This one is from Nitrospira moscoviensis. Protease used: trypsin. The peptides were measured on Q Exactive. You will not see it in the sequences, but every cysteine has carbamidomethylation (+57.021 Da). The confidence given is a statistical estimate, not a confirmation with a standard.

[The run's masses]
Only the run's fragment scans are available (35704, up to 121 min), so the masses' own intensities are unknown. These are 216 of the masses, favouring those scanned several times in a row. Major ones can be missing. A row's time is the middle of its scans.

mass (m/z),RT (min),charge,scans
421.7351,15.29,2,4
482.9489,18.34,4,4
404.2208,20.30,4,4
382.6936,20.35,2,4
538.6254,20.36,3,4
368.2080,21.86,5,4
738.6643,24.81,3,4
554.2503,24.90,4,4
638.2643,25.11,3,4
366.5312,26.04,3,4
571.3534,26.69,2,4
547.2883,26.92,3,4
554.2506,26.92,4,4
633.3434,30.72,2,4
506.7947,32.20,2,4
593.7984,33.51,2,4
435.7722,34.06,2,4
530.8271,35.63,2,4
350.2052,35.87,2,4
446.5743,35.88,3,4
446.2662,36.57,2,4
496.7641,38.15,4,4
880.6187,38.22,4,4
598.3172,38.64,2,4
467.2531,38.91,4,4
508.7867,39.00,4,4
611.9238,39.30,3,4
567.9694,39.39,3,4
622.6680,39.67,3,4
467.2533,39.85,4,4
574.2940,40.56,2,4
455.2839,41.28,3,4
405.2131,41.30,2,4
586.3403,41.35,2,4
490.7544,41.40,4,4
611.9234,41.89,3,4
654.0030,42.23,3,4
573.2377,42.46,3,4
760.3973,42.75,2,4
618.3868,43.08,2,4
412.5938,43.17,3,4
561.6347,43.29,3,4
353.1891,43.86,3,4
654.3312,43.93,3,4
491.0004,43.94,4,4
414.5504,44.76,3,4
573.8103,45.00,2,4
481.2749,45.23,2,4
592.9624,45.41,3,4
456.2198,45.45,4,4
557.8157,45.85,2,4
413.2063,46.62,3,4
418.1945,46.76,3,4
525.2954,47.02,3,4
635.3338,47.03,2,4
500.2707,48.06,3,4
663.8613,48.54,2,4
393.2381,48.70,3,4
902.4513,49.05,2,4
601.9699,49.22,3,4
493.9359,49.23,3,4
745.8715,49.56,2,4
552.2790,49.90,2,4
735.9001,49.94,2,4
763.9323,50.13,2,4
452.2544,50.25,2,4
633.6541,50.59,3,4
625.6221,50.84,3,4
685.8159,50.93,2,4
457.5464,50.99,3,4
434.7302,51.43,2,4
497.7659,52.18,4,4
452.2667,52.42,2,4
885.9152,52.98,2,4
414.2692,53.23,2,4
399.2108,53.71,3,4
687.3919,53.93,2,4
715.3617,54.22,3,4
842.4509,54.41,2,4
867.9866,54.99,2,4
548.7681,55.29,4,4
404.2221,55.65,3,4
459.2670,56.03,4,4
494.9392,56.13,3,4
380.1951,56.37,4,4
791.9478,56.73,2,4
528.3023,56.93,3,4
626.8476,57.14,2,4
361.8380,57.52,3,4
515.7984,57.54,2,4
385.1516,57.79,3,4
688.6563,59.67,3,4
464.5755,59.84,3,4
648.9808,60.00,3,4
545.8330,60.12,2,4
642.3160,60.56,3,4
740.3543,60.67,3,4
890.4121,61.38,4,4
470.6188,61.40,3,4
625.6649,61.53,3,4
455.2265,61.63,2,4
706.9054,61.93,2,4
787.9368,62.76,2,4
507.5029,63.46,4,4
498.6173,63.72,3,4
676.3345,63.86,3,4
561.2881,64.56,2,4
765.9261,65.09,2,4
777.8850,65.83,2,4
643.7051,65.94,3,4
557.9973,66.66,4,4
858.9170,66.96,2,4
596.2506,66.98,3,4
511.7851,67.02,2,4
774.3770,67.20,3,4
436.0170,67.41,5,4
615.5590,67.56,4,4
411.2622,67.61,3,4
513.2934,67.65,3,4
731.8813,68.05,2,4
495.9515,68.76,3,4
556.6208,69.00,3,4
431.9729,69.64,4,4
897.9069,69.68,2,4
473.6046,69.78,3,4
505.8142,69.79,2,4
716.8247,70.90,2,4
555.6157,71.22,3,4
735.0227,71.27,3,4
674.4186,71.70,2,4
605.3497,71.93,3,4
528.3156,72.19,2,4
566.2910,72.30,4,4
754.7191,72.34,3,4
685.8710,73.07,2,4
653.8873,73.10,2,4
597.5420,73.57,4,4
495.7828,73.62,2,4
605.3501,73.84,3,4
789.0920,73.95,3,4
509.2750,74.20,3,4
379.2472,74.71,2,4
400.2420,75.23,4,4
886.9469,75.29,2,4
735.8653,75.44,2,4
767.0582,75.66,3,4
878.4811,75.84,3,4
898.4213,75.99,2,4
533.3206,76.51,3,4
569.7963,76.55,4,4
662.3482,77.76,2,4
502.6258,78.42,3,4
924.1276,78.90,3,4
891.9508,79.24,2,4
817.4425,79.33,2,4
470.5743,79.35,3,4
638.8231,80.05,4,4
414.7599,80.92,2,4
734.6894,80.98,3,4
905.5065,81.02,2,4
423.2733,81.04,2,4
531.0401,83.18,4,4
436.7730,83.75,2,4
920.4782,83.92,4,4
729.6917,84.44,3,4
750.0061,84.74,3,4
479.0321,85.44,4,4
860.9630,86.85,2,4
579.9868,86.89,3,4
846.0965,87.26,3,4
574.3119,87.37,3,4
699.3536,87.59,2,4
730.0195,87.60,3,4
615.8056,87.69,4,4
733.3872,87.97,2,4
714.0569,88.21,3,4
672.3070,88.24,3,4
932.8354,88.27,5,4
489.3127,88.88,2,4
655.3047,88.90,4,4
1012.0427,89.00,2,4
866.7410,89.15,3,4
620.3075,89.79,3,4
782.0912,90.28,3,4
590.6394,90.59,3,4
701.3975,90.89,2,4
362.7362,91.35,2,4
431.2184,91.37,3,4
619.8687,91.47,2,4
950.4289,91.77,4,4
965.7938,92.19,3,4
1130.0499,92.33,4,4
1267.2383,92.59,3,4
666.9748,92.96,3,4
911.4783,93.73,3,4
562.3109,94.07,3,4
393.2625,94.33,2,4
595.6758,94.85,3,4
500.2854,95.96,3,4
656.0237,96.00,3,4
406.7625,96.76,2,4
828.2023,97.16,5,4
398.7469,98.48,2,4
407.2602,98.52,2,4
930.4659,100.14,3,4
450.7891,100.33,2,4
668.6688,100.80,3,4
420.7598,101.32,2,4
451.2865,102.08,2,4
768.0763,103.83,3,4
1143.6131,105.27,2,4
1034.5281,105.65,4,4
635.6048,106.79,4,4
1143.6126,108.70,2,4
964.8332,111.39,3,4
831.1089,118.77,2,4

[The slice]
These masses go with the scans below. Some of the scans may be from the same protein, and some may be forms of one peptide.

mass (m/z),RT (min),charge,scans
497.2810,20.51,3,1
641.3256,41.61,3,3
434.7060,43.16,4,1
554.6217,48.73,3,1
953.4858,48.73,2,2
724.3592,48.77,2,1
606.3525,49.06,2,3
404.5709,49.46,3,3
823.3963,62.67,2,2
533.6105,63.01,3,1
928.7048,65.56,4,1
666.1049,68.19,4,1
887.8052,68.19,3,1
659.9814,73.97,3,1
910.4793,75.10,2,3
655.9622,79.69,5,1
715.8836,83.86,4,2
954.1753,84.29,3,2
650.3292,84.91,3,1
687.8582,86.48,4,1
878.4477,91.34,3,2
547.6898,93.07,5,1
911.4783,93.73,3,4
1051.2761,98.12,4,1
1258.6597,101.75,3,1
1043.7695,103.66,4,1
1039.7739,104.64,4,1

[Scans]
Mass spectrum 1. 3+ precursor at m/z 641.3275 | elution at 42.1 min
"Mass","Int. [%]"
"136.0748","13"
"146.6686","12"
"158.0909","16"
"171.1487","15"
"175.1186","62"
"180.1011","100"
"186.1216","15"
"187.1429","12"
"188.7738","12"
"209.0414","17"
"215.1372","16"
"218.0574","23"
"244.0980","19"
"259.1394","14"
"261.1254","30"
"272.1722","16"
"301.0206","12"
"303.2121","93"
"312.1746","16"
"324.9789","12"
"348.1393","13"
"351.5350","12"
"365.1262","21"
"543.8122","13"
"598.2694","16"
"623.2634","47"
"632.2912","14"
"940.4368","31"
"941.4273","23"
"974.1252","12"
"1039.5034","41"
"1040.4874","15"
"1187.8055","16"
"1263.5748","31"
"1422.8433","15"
Candidate peptides:
- IM[Oxidation]TIAISHVEYETDKR - 0.90
Protein: Elongation factor Tu (tufB, A0A0K2G9S8)
Peak assignments: y2 303.21, y1 175.12, y8 1039.50, y7 940.44, y10 1263.57, b2 261.13, y1-NH3 158.09, y10^2 632.29, imm. Y 136.07

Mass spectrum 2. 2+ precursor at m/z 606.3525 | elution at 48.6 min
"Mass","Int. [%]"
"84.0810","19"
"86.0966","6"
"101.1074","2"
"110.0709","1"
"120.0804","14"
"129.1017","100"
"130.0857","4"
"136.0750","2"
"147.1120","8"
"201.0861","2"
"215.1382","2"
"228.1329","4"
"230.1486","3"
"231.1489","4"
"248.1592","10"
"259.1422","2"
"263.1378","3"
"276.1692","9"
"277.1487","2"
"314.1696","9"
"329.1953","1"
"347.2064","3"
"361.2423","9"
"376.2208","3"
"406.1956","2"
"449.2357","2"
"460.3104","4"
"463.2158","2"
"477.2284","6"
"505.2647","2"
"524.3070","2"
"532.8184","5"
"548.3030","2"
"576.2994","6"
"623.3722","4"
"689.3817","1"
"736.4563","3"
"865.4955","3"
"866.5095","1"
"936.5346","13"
Candidate peptides:
- FKAEIYVLTK - 0.99
Protein: Elongation factor Tu (tufB, A0A0K2G9S8)
Peak assignments: y1-H2O 129.10, imm. K-NH3 84.08, imm. F 120.08, y8 936.53, y2 248.16, internal AEI 314.17, b2 276.17, y3 361.24, y1 147.11, internal AEIY 477.23, imm. L/I 86.10, y9^2 532.82, y4 460.31, y5 623.37, y1-NH3 130.09, b3 347.21, y7 865.50, internal IYV 376.22, y6 736.46, y2-H2O 230.15, imm. Y 136.08, internal EIY 406.20, b2-NH3 259.14, internal EIYV 505.26, imm. K 101.11, y9-NH3^2 524.31, b3-H2O 329.20

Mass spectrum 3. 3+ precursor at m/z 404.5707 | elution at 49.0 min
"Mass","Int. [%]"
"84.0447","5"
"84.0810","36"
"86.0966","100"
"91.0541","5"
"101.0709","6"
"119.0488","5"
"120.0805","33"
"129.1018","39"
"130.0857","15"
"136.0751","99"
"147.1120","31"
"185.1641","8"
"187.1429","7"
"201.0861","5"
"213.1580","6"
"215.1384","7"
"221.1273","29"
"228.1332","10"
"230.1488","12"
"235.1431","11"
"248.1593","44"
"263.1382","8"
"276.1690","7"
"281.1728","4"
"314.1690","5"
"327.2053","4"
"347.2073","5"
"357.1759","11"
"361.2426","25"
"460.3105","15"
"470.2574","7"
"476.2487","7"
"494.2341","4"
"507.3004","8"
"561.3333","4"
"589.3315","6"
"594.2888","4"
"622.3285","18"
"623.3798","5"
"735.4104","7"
Same neutral mass as scan 2, in a different charge state and at about the same time. Recurring here: scan 2's b2, b3, y1, y2, y3 and y4.
Candidate peptides:
- FKAEIYVLTK - 0.99
Protein: Elongation factor Tu (tufB, A0A0K2G9S8)
Peak assignments: imm. L/I 86.10, imm. Y 136.08, y2 248.16, y1-H2O 129.10, imm. K-NH3 84.08, imm. F 120.08, y1 147.11, y3 361.24, y1-NH3 130.09, y4 460.31, y2-H2O 230.15, internal YV-CO 235.14, internal VL-CO 185.16, internal YV 263.14, b4 476.25, internal LT-CO 187.14, b2 276.17, internal LT 215.14, internal VL 213.16, b5 589.33, internal AE 201.09, internal AEI 314.17, b3 347.21, imm. E-H2O 84.04, a5 561.33

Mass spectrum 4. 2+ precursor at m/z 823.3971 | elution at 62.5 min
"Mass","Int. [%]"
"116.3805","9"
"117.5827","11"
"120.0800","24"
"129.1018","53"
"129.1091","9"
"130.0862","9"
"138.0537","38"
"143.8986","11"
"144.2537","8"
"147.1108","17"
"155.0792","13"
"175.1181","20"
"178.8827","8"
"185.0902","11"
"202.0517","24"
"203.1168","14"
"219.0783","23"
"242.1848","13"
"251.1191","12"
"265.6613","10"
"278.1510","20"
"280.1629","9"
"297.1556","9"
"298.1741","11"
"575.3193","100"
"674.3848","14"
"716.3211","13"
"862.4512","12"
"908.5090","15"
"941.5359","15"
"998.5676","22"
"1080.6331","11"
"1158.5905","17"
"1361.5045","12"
Candidate peptides:
- AM[Oxidation]EGDQGPLGVPSIMK - 0.90
Protein: Elongation factor Tu (tufB, A0A0K2G9S8)
Peak assignments: y5 575.32, y1-H2O 129.10, b2 219.08, y10 998.57, y2 278.15, y1 147.11, y9 941.54, y6 674.38, b2-CH4SO 155.08, internal PSI 298.17, internal PSI-H2O 280.16, y1-NH3 130.09

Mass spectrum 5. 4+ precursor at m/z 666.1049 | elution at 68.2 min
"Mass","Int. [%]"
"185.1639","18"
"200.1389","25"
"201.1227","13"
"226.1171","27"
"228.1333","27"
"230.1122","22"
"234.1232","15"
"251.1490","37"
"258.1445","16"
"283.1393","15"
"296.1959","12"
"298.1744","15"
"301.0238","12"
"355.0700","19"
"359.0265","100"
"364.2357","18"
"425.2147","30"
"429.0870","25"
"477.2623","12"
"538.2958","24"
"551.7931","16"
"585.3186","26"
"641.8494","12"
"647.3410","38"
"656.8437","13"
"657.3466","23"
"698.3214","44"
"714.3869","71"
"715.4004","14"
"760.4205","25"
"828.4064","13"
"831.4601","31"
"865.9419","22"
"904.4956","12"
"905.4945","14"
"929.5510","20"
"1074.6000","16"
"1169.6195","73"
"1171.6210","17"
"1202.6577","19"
Candidate peptides:
- KEFEILAVSTDPQGAAVTRPFQQK via the M+1 peak - 0.90
Protein: Thiol-disulfide oxidoreductase ResA (Modular protein) (NITMOv2_0708, A0A0K2G8G3)
Peak assignments: y13^2 714.39, b5 647.34, b7 831.46, internal PQGAA 425.21, b6 760.42, b12-H2O^2+i 657.35, y16^2 865.94, y11 1202.66, y9 1074.60, b2 258.14, internal PQG 283.14, y7+i 905.49, b12-H2O^2 656.84, y7 904.50

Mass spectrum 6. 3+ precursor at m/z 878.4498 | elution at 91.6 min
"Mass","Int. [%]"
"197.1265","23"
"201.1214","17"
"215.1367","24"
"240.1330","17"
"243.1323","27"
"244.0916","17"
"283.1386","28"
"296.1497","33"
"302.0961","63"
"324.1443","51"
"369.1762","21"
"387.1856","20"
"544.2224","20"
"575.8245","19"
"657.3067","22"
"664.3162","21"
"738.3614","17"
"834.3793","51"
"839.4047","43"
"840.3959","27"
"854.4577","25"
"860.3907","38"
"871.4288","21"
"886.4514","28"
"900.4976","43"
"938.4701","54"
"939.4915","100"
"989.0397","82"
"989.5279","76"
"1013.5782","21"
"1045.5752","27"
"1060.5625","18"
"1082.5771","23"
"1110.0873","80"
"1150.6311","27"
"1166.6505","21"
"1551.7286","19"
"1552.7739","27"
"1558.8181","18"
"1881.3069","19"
Candidate peptides:
- GDEIEIVGLRPTQSTVVTGVEMFR - 0.90
Protein: Elongation factor Tu (tufB, A0A0K2G9S8)
Peak assignments: y17^2 939.49, y18^2 989.04, y20^2 1110.09, b3 302.10, y8 938.47, y7 839.40, y19^2 1045.58, internal EI 243.13, y15^2 854.46, internal EI-CO 215.14, b10 1082.58, b6 657.31, y5-NH3 664.32, y21^2 1166.65, internal TGVE 387.19, b5 544.22, internal TV 201.12, y6 738.36

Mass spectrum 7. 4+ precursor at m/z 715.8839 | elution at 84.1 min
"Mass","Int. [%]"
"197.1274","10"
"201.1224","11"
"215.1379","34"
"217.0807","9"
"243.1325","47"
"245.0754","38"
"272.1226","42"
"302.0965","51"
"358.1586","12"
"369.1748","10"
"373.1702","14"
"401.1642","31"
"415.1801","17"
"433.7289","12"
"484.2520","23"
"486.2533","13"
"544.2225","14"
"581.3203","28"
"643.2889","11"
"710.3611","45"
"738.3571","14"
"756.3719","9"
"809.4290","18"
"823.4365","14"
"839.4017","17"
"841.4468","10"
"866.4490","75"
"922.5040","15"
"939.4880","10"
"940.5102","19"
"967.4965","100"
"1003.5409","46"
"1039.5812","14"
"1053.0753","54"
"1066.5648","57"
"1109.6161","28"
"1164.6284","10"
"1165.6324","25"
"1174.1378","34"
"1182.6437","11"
Against scan 6, the neutral mass is about 227.18 Da heavier. Moved by the same mass, divided by the ion's charge: that scan's y7 to 1066.56 (y9 here), y8 to 1165.63 (y10 here), y17^2 to 1053.08 (y19^2 here).
Candidate peptides:
- VGDEIEIVGLRPTQSTVVTGVEMFRK - 0.99
Protein: Elongation factor Tu (tufB, A0A0K2G9S8)
Peak assignments: y8 967.50, y7 866.45, y9 1066.56, y19^2 1053.08, internal GDE 302.10, internal EI 243.13, y18^2 1003.54, y5 710.36, b3 272.12, internal DE 245.08, internal EI-CO 215.14, y21^2 1174.14, b4 401.16, y4 581.32, y20^2 1109.62, y10 1165.63, y8^2 484.25, y6 809.43, internal GDEI 415.18, a4 373.17, b7-H2O 738.36, internal DEI 358.16, y7^2 433.73, internal TV 201.12, b6 643.29, b11-NH3 1164.63, internal DE-CO 217.08, b7 756.37

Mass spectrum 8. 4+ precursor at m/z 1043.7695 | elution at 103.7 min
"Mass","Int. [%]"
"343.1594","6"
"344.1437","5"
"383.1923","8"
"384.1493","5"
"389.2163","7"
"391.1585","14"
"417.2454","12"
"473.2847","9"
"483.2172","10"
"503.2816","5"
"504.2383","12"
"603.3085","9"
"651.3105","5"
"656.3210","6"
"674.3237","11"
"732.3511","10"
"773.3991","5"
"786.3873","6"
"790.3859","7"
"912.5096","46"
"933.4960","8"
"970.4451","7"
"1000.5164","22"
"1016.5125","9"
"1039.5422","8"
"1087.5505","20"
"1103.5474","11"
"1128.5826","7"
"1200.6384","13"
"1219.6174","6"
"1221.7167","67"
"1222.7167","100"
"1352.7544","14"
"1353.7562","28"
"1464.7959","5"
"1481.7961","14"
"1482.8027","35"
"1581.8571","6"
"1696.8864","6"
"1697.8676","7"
Candidate peptides:
- TTDVTGVVQLNPGVEM[Oxidation]VMPGDNVSVTAELISPIAMDQGLR via the M+2 peak - 0.25
- TTDVTGVVQLNPGVEMVM[Oxidation]PGDNVSVTAELISPIAMDQGLR via the M+2 peak - 0.25
- TTDVTGVVQLNPGVEM[Oxidation]VMPGDN[Deamidated]VSVTAELISPIAMDQGLR via the M+1 peak - 0.05
Protein: Elongation factor Tu (tufB, A0A0K2G9S8), if the peptide is right
Peak assignments for the leading candidate: y9 1000.52, y10 1087.55, y11 1200.64, b7 674.32, y4 473.28, b11 1128.58, y7 790.39, y16-NH3 1696.89, b7-H2O 656.32, b8 773.40

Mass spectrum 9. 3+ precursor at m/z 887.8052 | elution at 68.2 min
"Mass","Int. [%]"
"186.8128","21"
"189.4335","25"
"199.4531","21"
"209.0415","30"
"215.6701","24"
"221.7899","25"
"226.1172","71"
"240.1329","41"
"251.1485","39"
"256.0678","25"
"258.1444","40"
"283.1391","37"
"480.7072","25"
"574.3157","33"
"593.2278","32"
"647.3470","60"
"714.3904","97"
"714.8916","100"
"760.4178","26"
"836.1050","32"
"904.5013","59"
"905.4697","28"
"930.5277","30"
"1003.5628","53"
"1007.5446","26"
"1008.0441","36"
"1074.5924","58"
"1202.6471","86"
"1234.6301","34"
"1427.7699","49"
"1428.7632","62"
Candidate peptides:
- KEFEILAVSTDPQGAAVTRPFQQK via the M+1 peak - 0.90
Protein: Thiol-disulfide oxidoreductase ResA (Modular protein) (NITMOv2_0708, A0A0K2G8G3)
Peak assignments: y13^2+i 714.89, y13^2 714.39, y11 1202.65, internal PQ 226.12, y13+i 1428.76, b5 647.35, y7 904.50, y9 1074.59, y8 1003.56, y13 1427.77, b2-H2O 240.13, b2 258.14, internal PQG 283.14, b19^2+i 1008.04, b8 930.53, b6 760.42, b19^2 1007.54

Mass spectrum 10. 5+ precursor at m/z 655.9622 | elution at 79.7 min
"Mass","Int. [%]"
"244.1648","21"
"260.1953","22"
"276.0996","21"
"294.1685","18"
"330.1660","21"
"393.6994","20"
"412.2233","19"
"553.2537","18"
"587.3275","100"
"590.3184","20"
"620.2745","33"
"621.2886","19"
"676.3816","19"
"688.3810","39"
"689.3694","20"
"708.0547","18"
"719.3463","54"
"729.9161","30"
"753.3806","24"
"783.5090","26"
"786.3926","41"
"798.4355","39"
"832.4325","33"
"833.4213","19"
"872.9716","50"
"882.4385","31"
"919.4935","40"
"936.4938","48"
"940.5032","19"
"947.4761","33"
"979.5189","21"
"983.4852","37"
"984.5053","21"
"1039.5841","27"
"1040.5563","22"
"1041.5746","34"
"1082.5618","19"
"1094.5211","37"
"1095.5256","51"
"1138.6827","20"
Candidate peptides:
- GIVKVGDEIEIVGLRPTQSTVVTGVEM[Oxidation]FRK via the M+2 peak - 0.60
Protein: Elongation factor Tu (tufB, A0A0K2G9S8), if the peptide is right
Peak assignments: y8-CH4SO 919.49, b8 798.44, y8 983.49, y7 882.44, b10 1040.56, y9 1082.56

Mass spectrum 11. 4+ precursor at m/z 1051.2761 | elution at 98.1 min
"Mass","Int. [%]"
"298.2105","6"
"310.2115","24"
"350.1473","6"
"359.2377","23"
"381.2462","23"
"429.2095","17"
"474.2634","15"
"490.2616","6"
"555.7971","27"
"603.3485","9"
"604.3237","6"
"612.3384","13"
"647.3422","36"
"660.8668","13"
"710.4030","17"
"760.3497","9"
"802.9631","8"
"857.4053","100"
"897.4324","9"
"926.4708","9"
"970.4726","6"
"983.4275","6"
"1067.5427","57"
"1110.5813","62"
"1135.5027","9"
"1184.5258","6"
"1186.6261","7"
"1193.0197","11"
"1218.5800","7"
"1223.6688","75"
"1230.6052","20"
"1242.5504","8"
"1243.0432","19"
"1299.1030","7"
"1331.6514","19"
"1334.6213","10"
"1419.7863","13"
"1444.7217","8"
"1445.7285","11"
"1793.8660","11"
Candidate peptides: unidentified
Seems to contain ions of: IAVQEANRLDIPVIAIVDSNCDPDHITYPIPGNDDAIR/4 at m/z 1050.78, with y3 359.24, y4 474.26, b6 612.34, y8 857.41, y10 1067.54, b11 1223.67, y11 1230.61, y12 1331.65, b13 1419.79

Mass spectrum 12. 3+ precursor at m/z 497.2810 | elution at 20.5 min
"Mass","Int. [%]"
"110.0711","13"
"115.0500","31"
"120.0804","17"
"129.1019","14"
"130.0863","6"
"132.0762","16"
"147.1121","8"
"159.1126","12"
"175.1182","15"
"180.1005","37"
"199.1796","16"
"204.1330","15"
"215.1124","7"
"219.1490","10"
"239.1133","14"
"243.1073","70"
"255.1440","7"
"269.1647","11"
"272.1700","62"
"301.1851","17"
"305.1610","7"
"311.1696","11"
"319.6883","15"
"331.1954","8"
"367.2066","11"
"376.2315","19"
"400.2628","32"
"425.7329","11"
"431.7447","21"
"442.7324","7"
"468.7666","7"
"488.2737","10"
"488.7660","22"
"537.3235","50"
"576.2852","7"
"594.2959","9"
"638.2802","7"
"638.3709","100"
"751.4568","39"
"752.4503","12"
Candidate peptides:
- NFTVDDLLVRIGK - 0.30
Protein: Prothrombin (F2, P00735, Bos taurus), a common contaminant, if the peptide is right
Peak assignments: imm. F 120.08, y2 204.13, y1-H2O 129.10, y3^2 159.11, y1 147.11, y1-NH3 130.09

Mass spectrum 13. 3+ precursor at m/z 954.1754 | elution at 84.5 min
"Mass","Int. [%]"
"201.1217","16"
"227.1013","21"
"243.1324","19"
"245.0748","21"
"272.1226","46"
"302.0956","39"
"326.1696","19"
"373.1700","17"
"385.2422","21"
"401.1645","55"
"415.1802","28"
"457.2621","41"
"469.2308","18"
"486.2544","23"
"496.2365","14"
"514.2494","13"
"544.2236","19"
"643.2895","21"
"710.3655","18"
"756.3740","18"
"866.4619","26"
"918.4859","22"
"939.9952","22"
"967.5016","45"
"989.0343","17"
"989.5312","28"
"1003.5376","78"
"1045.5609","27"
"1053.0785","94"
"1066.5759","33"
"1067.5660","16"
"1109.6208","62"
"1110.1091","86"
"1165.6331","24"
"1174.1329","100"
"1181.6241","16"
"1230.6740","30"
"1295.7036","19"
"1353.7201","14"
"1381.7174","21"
Same neutral mass as scan 7, at another charge and at about the same time. The peaks in common include scan 7's y7, y8, y9, y10, y18^2, y19^2, y20^2 and y21^2.
Candidate peptides:
- VGDEIEIVGLRPTQSTVVTGVEMFRK - 0.99
Protein: Elongation factor Tu (tufB, A0A0K2G9S8)
Peak assignments: y21^2 1174.13, y19^2 1053.08, y18^2 1003.54, y20^2 1109.62, b4 401.16, b3 272.12, y8 967.50, internal GDE 302.10, y9 1066.58, y22^2 1230.67, b19-NH3^2 989.53, internal GDEI 415.18, y7 866.46, y10 1165.63, a5 486.25, y16^2 918.49, b6 643.29, internal DE 245.07, internal EI 243.13, y5 710.37, b7 756.37, b19-H2O^2 989.03, a4 373.17, b21-NH3^2 1067.57, internal TV 201.12, y12 1353.72, b5-H2O 496.24, b5 514.25

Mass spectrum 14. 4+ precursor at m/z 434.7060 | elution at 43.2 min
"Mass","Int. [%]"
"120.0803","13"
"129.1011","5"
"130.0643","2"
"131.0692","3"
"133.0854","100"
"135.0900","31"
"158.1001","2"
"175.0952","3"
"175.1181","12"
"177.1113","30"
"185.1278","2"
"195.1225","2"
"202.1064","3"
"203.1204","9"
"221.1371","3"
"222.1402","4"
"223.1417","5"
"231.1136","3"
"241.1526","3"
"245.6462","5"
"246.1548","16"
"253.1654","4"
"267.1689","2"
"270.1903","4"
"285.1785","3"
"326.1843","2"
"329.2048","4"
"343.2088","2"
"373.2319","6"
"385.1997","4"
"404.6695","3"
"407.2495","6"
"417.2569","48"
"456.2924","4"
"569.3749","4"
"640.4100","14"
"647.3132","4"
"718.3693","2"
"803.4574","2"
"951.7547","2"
Candidate peptides: none found

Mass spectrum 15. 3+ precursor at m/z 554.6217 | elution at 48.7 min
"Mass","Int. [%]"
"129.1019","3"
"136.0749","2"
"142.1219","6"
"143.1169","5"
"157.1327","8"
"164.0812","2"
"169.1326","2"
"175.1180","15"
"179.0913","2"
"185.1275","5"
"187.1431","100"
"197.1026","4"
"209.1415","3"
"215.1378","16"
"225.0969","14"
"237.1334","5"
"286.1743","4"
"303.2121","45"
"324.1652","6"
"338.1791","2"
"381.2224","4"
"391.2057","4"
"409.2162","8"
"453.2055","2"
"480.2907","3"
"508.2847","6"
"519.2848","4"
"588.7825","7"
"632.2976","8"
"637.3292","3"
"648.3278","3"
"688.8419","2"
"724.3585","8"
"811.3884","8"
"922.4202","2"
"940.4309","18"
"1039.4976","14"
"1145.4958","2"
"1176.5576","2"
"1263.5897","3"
Relative to scan 1, the neutral mass is about 260.12 Da lighter. Recurring here: that scan's y1, y2, y7, y8, y10 and y10^2.
Candidate peptides:
- TIAISHVEYETDKR - 0.99
Protein: Elongation factor Tu (tufB, A0A0K2G9S8)
Peak assignments: a2 187.14, y2 303.21, y7 940.43, b2 215.14, y1 175.12, y8 1039.50, internal SH 225.10, internal IA-CO 157.13, y12^2 724.36, y10^2 632.30, internal AISH 409.22, y6 811.39, y9^2 588.78, internal SHV 324.17, internal IA 185.13, internal HV 237.13, internal SH-CO 197.10, y4 519.28, b3 286.17, y10 1263.59, y5 648.33, internal SHVE 453.21, internal ISH 338.18, y9 1176.56, y7-H2O 922.42, imm. Y 136.07, y11^2 688.84

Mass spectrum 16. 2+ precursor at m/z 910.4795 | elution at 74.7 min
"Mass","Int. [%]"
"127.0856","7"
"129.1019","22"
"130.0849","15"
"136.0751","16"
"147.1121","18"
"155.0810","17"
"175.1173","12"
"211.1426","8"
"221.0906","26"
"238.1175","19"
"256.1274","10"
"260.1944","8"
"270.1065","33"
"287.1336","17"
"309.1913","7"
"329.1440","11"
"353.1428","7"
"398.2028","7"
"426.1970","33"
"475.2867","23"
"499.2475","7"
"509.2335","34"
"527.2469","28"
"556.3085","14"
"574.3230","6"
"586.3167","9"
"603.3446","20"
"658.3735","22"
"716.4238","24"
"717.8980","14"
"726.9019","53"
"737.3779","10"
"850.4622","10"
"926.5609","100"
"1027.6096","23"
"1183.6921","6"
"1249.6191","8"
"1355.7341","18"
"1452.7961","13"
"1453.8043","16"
Candidate peptides:
- YGFPGDK[Formyl]TPIIQGSALK - 0.90
Protein: Elongation factor Tu (tufB, A0A0K2G9S8)
Peak assignments: y9 926.56, y14^2 726.90, internal PGDK[Formyl] 426.20, internal PGD 270.11, b2 221.09, y7 716.42, y5 475.29, y10 1027.61, y1-H2O 129.10, y6 603.34, y1 147.11, y13 1355.73, internal PG 155.08, imm. Y 136.08, y14+i 1453.80, y1-NH3 130.08, y14-H2O^2 717.90, y14 1452.80, internal GDK[Formyl] 329.14, y6-NH3 586.32, y2 260.19, internal PI 211.14, internal PG-CO 127.09, y11 1183.69

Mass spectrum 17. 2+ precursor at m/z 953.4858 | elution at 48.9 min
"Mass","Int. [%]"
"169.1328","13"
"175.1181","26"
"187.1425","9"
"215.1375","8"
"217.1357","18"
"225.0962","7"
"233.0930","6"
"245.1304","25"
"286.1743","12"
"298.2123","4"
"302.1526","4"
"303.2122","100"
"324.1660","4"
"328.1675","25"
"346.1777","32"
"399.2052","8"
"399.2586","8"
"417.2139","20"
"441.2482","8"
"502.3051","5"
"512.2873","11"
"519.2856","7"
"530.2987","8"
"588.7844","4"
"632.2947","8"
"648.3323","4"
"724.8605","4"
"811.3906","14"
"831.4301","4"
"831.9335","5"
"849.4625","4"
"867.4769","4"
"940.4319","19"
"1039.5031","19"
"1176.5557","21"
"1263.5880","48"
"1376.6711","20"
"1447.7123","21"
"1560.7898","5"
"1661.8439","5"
Relative to scan 1, the neutral mass is about 16.00 Da lighter. Shared peaks include that scan's y1, y2, y7, y8, y10 and y10^2.
Candidate peptides:
- IMTIAISHVEYETDKR - 0.99
Protein: Elongation factor Tu (tufB, A0A0K2G9S8)
Peak assignments: y2 303.21, y10 1263.59, b3 346.18, y1 175.12, b2 245.13, b3-H2O 328.17, y9 1176.56, y12 1447.71, internal MTIA 417.21, y11 1376.67, y7 940.43, y8 1039.50, a2 217.14, y6 811.39, internal TIA 286.17, b5-H2O 512.29, internal TI-CO 187.14, b5 530.30, b4-H2O 441.25, y10^2 632.29, internal TI 215.14, internal TIAI 399.26, internal SH 225.10, y4 519.29, internal MT 233.09, y14^2+i 831.93, a5 502.31, y14 1661.84, y13 1560.79, internal SHV 324.17, y9^2 588.78, y5 648.33, b8-H2O 849.46, b8 867.48, internal IAI 298.21, y14^2 831.43

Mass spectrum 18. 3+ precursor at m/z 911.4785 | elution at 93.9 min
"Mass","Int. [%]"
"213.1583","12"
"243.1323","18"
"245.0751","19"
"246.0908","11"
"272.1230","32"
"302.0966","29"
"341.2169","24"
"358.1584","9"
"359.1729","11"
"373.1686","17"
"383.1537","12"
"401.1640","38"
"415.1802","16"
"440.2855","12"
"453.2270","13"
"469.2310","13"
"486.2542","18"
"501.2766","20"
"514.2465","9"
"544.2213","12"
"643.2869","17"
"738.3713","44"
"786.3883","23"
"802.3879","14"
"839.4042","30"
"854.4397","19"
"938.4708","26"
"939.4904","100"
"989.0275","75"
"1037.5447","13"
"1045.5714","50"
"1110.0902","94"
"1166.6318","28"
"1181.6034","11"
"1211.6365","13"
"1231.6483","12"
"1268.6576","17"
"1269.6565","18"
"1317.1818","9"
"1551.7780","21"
Compared with scan 6, this peptide measures about 99.09 Da heavier. Recurring here: scan 6's y7, y8, y15^2, y17^2, y18^2, y19^2, y20^2 and y21^2.
Candidate peptides:
- VGDEIEIVGLRPTQSTVVTGVEMFR - 0.99
Protein: Elongation factor Tu (tufB, A0A0K2G9S8)
Peak assignments: y17^2 939.49, y20^2 1110.09, y18^2 989.03, y19^2 1045.57, b7-H2O 738.37, b4 401.16, b3 272.12, y7 839.40, internal GDE 302.10, y21^2 1166.63, y8 938.47, y14 1551.78, internal DE 245.08, y15^2 854.44, a5 486.25, internal EI 243.13, b6 643.29, a4 373.17, internal GDEI 415.18, y3 453.23, y9 1037.54, b4-H2O 383.15, internal IV 213.16, internal DEI 358.16, y24^2 1317.18, b5 514.25

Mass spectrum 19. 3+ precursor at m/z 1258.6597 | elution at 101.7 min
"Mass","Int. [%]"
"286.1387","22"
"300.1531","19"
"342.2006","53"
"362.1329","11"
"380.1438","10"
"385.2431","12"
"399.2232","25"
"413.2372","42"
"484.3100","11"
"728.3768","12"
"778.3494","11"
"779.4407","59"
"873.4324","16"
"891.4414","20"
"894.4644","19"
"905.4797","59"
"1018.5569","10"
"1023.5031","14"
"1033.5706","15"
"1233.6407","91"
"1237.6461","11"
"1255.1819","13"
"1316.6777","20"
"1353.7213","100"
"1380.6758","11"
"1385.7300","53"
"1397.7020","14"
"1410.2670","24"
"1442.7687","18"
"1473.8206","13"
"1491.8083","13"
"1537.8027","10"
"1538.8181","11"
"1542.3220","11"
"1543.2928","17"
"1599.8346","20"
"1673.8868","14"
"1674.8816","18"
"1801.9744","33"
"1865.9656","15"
Candidate peptides:
- LLDAVDTYIPTPQRPIDKPFLM[Oxidation]PIEDVFTISGR - 0.90
Protein: Elongation factor Tu (tufB, A0A0K2G9S8)
Peak assignments: y24-CH4SO^2 1353.72, y11 1233.64, y7 779.44, b3 342.20, y24^2 1385.73, b4 413.24, y16-CH4SO 1801.97, internal LDAV 399.22, internal DAV 286.14, y12-CH4SO 1316.68, b8 891.44, internal LDA 300.15, y8 894.46, y15-CH4SO+i 1674.88, b8-H2O 873.43, y16 1865.97, y15-CH4SO 1673.89, y9 1023.50, b7 728.38, a4 385.24, y12 1380.68, internal DTY-H2O 362.13, internal DTY 380.14

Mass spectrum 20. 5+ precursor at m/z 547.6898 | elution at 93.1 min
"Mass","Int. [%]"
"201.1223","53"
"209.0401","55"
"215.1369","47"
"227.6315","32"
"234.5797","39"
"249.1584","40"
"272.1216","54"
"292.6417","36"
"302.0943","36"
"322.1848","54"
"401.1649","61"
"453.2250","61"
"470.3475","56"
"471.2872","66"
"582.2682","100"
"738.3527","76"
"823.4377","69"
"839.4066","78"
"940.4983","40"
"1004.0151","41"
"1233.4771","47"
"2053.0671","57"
Candidate peptides:
- VGDEIEIVGLRPTQSTVVTGVEMFR via the M+2 peak - 0.90
Protein: Elongation factor Tu (tufB, A0A0K2G9S8)
Peak assignments: y4 582.27, y7 839.41, y6 738.35, y3 453.23, b4 401.16, b3 272.12, y2 322.18, internal TV 201.12, internal GDE 302.09

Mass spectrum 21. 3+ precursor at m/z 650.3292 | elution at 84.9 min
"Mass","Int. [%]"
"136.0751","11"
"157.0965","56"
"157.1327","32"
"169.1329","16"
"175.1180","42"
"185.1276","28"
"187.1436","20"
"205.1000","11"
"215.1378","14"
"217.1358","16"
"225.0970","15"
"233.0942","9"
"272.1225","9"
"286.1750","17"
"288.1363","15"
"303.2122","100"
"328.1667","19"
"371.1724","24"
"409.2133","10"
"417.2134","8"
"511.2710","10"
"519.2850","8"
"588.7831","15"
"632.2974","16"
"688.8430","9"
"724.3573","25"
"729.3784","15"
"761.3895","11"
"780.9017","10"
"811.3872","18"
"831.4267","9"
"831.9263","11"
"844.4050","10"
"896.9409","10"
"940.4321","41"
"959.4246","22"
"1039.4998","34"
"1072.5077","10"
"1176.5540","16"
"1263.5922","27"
Relative to scan 17, this peptide measures about 43.01 Da heavier. The peaks in common include scan 17's y6, y7, y8, y9, y9^2, y10, y10^2 and y14^2. Moved by the same mass: that scan's b2 to 288.14.
Candidate peptides:
- [Carbamyl]-IMTIAISHVEYETDKR - 0.85
Protein: Elongation factor Tu (tufB, A0A0K2G9S8)
Peak assignments: y2 303.21, b1 157.10, y1 175.12, y7 940.43, y8 1039.50, internal IA-CO 157.13, internal IA 185.13, y10 1263.59, y12^2 724.36, b3-H2O 371.17, internal TI-CO 187.14, y6 811.39, internal TIA 286.18, y9 1176.55, y10^2 632.30, internal SH 225.10, b2 288.14, y9^2 588.78, internal TI 215.14, y14^2+i 831.93, imm. Y 136.08, internal MT-CO 205.10, y15^2 896.94, y13^2 780.90, internal MT 233.09, y14^2 831.43, y11^2 688.84, internal MTIA 417.21, y4 519.29

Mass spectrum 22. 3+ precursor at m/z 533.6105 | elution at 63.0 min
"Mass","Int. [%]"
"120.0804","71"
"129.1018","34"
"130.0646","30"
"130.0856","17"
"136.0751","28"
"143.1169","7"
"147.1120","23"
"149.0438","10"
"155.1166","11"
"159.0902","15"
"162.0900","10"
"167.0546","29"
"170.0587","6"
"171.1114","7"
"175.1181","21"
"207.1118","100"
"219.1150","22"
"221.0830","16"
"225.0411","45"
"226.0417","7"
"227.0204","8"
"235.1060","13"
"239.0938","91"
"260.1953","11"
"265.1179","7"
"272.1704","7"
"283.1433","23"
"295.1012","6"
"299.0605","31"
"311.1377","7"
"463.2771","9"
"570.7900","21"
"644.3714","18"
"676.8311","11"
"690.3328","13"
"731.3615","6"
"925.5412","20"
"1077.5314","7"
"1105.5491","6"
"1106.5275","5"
Candidate peptides:
- SFFYEPDRSPILK - 0.90
Protein: (Glutamate-ammonia-ligase) adenylyltransferase, subunit B (glnEb, A0A0K2G9U0)
Peak assignments: a2 207.11, imm. F 120.08, y1-H2O 129.10, imm. Y 136.08, y1 147.11, y8 925.54, y1-NH3 130.09, b2 235.11, y2 260.20, y8^2 463.28

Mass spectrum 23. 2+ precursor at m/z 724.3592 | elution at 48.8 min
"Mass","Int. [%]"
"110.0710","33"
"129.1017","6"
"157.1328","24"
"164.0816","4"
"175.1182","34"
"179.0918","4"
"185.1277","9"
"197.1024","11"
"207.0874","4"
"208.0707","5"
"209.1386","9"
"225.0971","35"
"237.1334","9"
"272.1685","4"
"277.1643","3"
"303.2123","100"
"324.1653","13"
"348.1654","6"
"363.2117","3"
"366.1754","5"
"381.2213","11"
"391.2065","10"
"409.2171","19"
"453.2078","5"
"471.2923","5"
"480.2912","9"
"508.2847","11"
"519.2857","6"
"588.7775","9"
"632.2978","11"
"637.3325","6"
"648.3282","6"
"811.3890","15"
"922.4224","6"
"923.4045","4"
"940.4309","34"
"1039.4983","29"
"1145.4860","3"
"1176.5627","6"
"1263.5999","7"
Compared with scan 15, this peptide measures about 214.14 Da lighter. Recurring here: scan 15's y5, y6, y7, y8, y9, y9^2, y10 and y10^2.
Candidate peptides:
- AISHVEYETDKR - 0.99
Protein: Elongation factor Tu (tufB, A0A0K2G9S8)
Peak assignments: y2 303.21, internal SH 225.10, y7 940.43, y1 175.12, imm. H 110.07, y8 1039.50, a2 157.13, b4 409.22, y6 811.39, internal SHV 324.17, a4 381.22, y10^2 632.30, b5 508.28, internal SH-CO 197.10, b4-H2O 391.21, internal HV 237.13, y9^2 588.78, b2 185.13, a5 480.29, internal HV-CO 209.14, y10 1263.60, y7-H2O 922.42, y9 1176.56, y5 648.33, internal HVE-H2O 348.17, b6 637.33, y4 519.29, internal HVE 366.18, internal SHVE 453.21, internal SH-H2O 207.09, y7-NH3 923.40

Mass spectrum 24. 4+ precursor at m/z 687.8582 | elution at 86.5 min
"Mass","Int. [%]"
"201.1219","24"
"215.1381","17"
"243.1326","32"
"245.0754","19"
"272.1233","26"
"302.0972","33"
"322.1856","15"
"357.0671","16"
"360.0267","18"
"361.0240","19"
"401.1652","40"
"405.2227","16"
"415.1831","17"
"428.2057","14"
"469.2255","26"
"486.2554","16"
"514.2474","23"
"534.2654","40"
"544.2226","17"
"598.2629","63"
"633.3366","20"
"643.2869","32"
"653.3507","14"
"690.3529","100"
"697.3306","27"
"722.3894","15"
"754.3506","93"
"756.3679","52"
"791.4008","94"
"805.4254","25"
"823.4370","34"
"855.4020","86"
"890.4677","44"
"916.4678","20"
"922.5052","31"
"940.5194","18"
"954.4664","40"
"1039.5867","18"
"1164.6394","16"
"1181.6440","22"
Compared with scan 18, the neutral mass is about 15.99 Da heavier. Shared peaks include scan 18's b3, b4, b5 and b6. Shifted by that mass: that scan's y3 to 469.23, y7 to 855.40, y8 to 954.47.
Candidate peptides:
- VGDEIEIVGLRPTQSTVVTGVEM[Oxidation]FR - 0.99
Protein: Elongation factor Tu (tufB, A0A0K2G9S8)
Peak assignments: y6-CH4SO 690.35, y7-CH4SO 791.40, y6 754.35, y7 855.40, y4 598.26, b7 756.37, y8-CH4SO 890.47, b4 401.17, y4-CH4SO 534.27, y8 954.47, internal GDE 302.10, b6 643.29, internal EI 243.13, y5 697.33, b3 272.12, y3 469.23, internal TV 201.12, b5 514.25, b11 1181.64, y5-CH4SO 633.34, internal DE 245.08, internal EI-CO 215.14, internal GDEI 415.18, y3-CH4SO 405.22, a5 486.26, y2 322.19, y7^2 428.21

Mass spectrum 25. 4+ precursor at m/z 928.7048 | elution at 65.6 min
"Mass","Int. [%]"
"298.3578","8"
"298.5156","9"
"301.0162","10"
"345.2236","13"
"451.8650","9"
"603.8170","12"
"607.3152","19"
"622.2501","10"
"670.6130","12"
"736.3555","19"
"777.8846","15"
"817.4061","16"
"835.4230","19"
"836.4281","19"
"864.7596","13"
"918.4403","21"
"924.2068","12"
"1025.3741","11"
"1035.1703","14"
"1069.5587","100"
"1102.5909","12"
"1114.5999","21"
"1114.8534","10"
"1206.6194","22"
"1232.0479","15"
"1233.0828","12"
Candidate peptides: no confident match

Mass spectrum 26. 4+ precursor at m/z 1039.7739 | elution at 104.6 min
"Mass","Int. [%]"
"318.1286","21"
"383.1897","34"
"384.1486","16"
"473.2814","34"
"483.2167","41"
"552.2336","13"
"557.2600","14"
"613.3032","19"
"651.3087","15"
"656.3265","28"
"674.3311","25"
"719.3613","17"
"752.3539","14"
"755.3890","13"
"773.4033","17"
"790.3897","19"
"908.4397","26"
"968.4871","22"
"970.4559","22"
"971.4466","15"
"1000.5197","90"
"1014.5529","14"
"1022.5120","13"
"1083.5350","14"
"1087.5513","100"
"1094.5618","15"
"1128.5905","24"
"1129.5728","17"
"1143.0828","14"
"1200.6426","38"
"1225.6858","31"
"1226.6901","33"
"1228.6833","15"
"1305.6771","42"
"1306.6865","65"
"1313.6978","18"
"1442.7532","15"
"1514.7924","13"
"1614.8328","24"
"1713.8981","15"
Candidate peptides:
- TTDVTGVVQLNPGVEMVMPGDNVSVTAELISPIAMDQGLR via the M+2 peak - 0.85
Protein: Elongation factor Tu (tufB, A0A0K2G9S8)
Peak assignments: y10 1087.55, y9 1000.52, internal PGDNV 483.22, y11 1200.64, y4 473.28, internal PGVE 383.19, b7-H2O 656.33, b7 674.33, b11 1128.59, y15 1614.83, b3 318.13, internal PGVEMV 613.30, y7 790.39, b8 773.40, y6 719.36, internal PGDN 384.15, y16 1713.90, y13 1442.75, b10 1014.55, b6-H2O 557.26, b8-H2O 755.39

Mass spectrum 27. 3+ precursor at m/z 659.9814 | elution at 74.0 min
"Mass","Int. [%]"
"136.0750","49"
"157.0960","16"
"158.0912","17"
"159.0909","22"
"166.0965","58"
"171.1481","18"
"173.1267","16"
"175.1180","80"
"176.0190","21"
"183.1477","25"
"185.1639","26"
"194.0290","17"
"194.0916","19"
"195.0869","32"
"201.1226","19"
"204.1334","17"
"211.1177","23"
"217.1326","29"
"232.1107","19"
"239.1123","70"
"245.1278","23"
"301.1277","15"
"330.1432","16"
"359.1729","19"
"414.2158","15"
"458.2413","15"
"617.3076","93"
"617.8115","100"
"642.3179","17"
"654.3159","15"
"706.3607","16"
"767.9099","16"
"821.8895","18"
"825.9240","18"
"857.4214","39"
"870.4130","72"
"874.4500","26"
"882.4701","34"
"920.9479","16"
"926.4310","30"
Candidate peptides:
- HTPFFN[Deamidated]GYRPQFYFR - 0.40
Protein: Elongation factor Tu (tufB, A0A0K2G9S8), if the peptide is right
Peak assignments: y9^2+i 617.81, y9^2 617.31, y1 175.12, y13^2 870.41, b2 239.11, imm. Y 136.08, y6 857.42, internal PF-CO 217.13, a2 211.12, internal PF 245.13, y12^2 821.89, y1-NH3 158.09

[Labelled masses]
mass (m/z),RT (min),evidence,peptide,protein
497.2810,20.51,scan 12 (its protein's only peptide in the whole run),NFTVDDLLVRIGK (only a guess),"F2 of Bos taurus, a contaminant, if the peptide is right (rests on one peptide)"
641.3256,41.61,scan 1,IM[Oxidation]TIAISHVEYETDKR,tufB
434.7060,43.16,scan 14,unknown,-
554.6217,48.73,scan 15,TIAISHVEYETDKR,tufB
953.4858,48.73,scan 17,IMTIAISHVEYETDKR,tufB
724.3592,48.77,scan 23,AISHVEYETDKR,tufB
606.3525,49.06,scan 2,FKAEIYVLTK,tufB
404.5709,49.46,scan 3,FKAEIYVLTK,tufB
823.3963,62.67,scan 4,AM[Oxidation]EGDQGPLGVPSIMK,tufB
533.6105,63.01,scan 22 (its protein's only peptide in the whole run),SFFYEPDRSPILK,glnEb (rests on one peptide)
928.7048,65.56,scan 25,unknown,-
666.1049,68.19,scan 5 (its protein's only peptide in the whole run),KEFEILAVSTDPQGAAVTRPFQQK via the M+1 peak,Thiol-disulfide oxidoreductase ResA (Modular protein) (A0A0K2G8G3) (rests on one peptide)
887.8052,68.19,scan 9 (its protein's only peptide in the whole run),KEFEILAVSTDPQGAAVTRPFQQK via the M+1 peak,Thiol-disulfide oxidoreductase ResA (Modular protein) (A0A0K2G8G3) (rests on one peptide)
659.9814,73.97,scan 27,HTPFFN[Deamidated]GYRPQFYFR (only a guess),"tufB, if the peptide is right"
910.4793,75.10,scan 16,YGFPGDK[Formyl]TPIIQGSALK,tufB
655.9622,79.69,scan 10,GIVKVGDEIEIVGLRPTQSTVVTGVEM[Oxidation]FRK via the M+2 peak (uncertain),"tufB, if the peptide is right"
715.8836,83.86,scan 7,VGDEIEIVGLRPTQSTVVTGVEMFRK,tufB
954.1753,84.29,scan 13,VGDEIEIVGLRPTQSTVVTGVEMFRK,tufB
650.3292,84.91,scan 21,[Carbamyl]-IMTIAISHVEYETDKR,tufB
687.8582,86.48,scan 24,VGDEIEIVGLRPTQSTVVTGVEM[Oxidation]FR,tufB
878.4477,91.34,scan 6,GDEIEIVGLRPTQSTVVTGVEMFR,tufB
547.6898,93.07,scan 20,VGDEIEIVGLRPTQSTVVTGVEMFR via the M+2 peak,tufB
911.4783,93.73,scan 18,VGDEIEIVGLRPTQSTVVTGVEMFR,tufB
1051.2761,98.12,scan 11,unknown,-
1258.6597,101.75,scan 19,LLDAVDTYIPTPQRPIDKPFLM[Oxidation]PIEDVFTISGR,tufB
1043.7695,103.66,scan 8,TTDVTGVVQLNPGVEM[Oxidation]VMPGDNVSVTAELISPIAMDQGLR via the M+2 peak (only a guess),"tufB, if the peptide is right"
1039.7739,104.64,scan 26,TTDVTGVVQLNPGVEMVMPGDNVSVTAELISPIAMDQGLR via the M+2 peak,tufB

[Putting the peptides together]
- Scans 1, 2, 3, 4, 6, 7, 13, 15, 16, 17, 18, 19, 20, 21, 23, 24 and 26: 11 peptides of Elongation factor Tu (tufB, A0A0K2G9S8). These scans cover residues 65-80, 166-231, 246-271, 312-321 and 342-381 of its 401 residues. Scans 8, 10 and 27 may belong here too.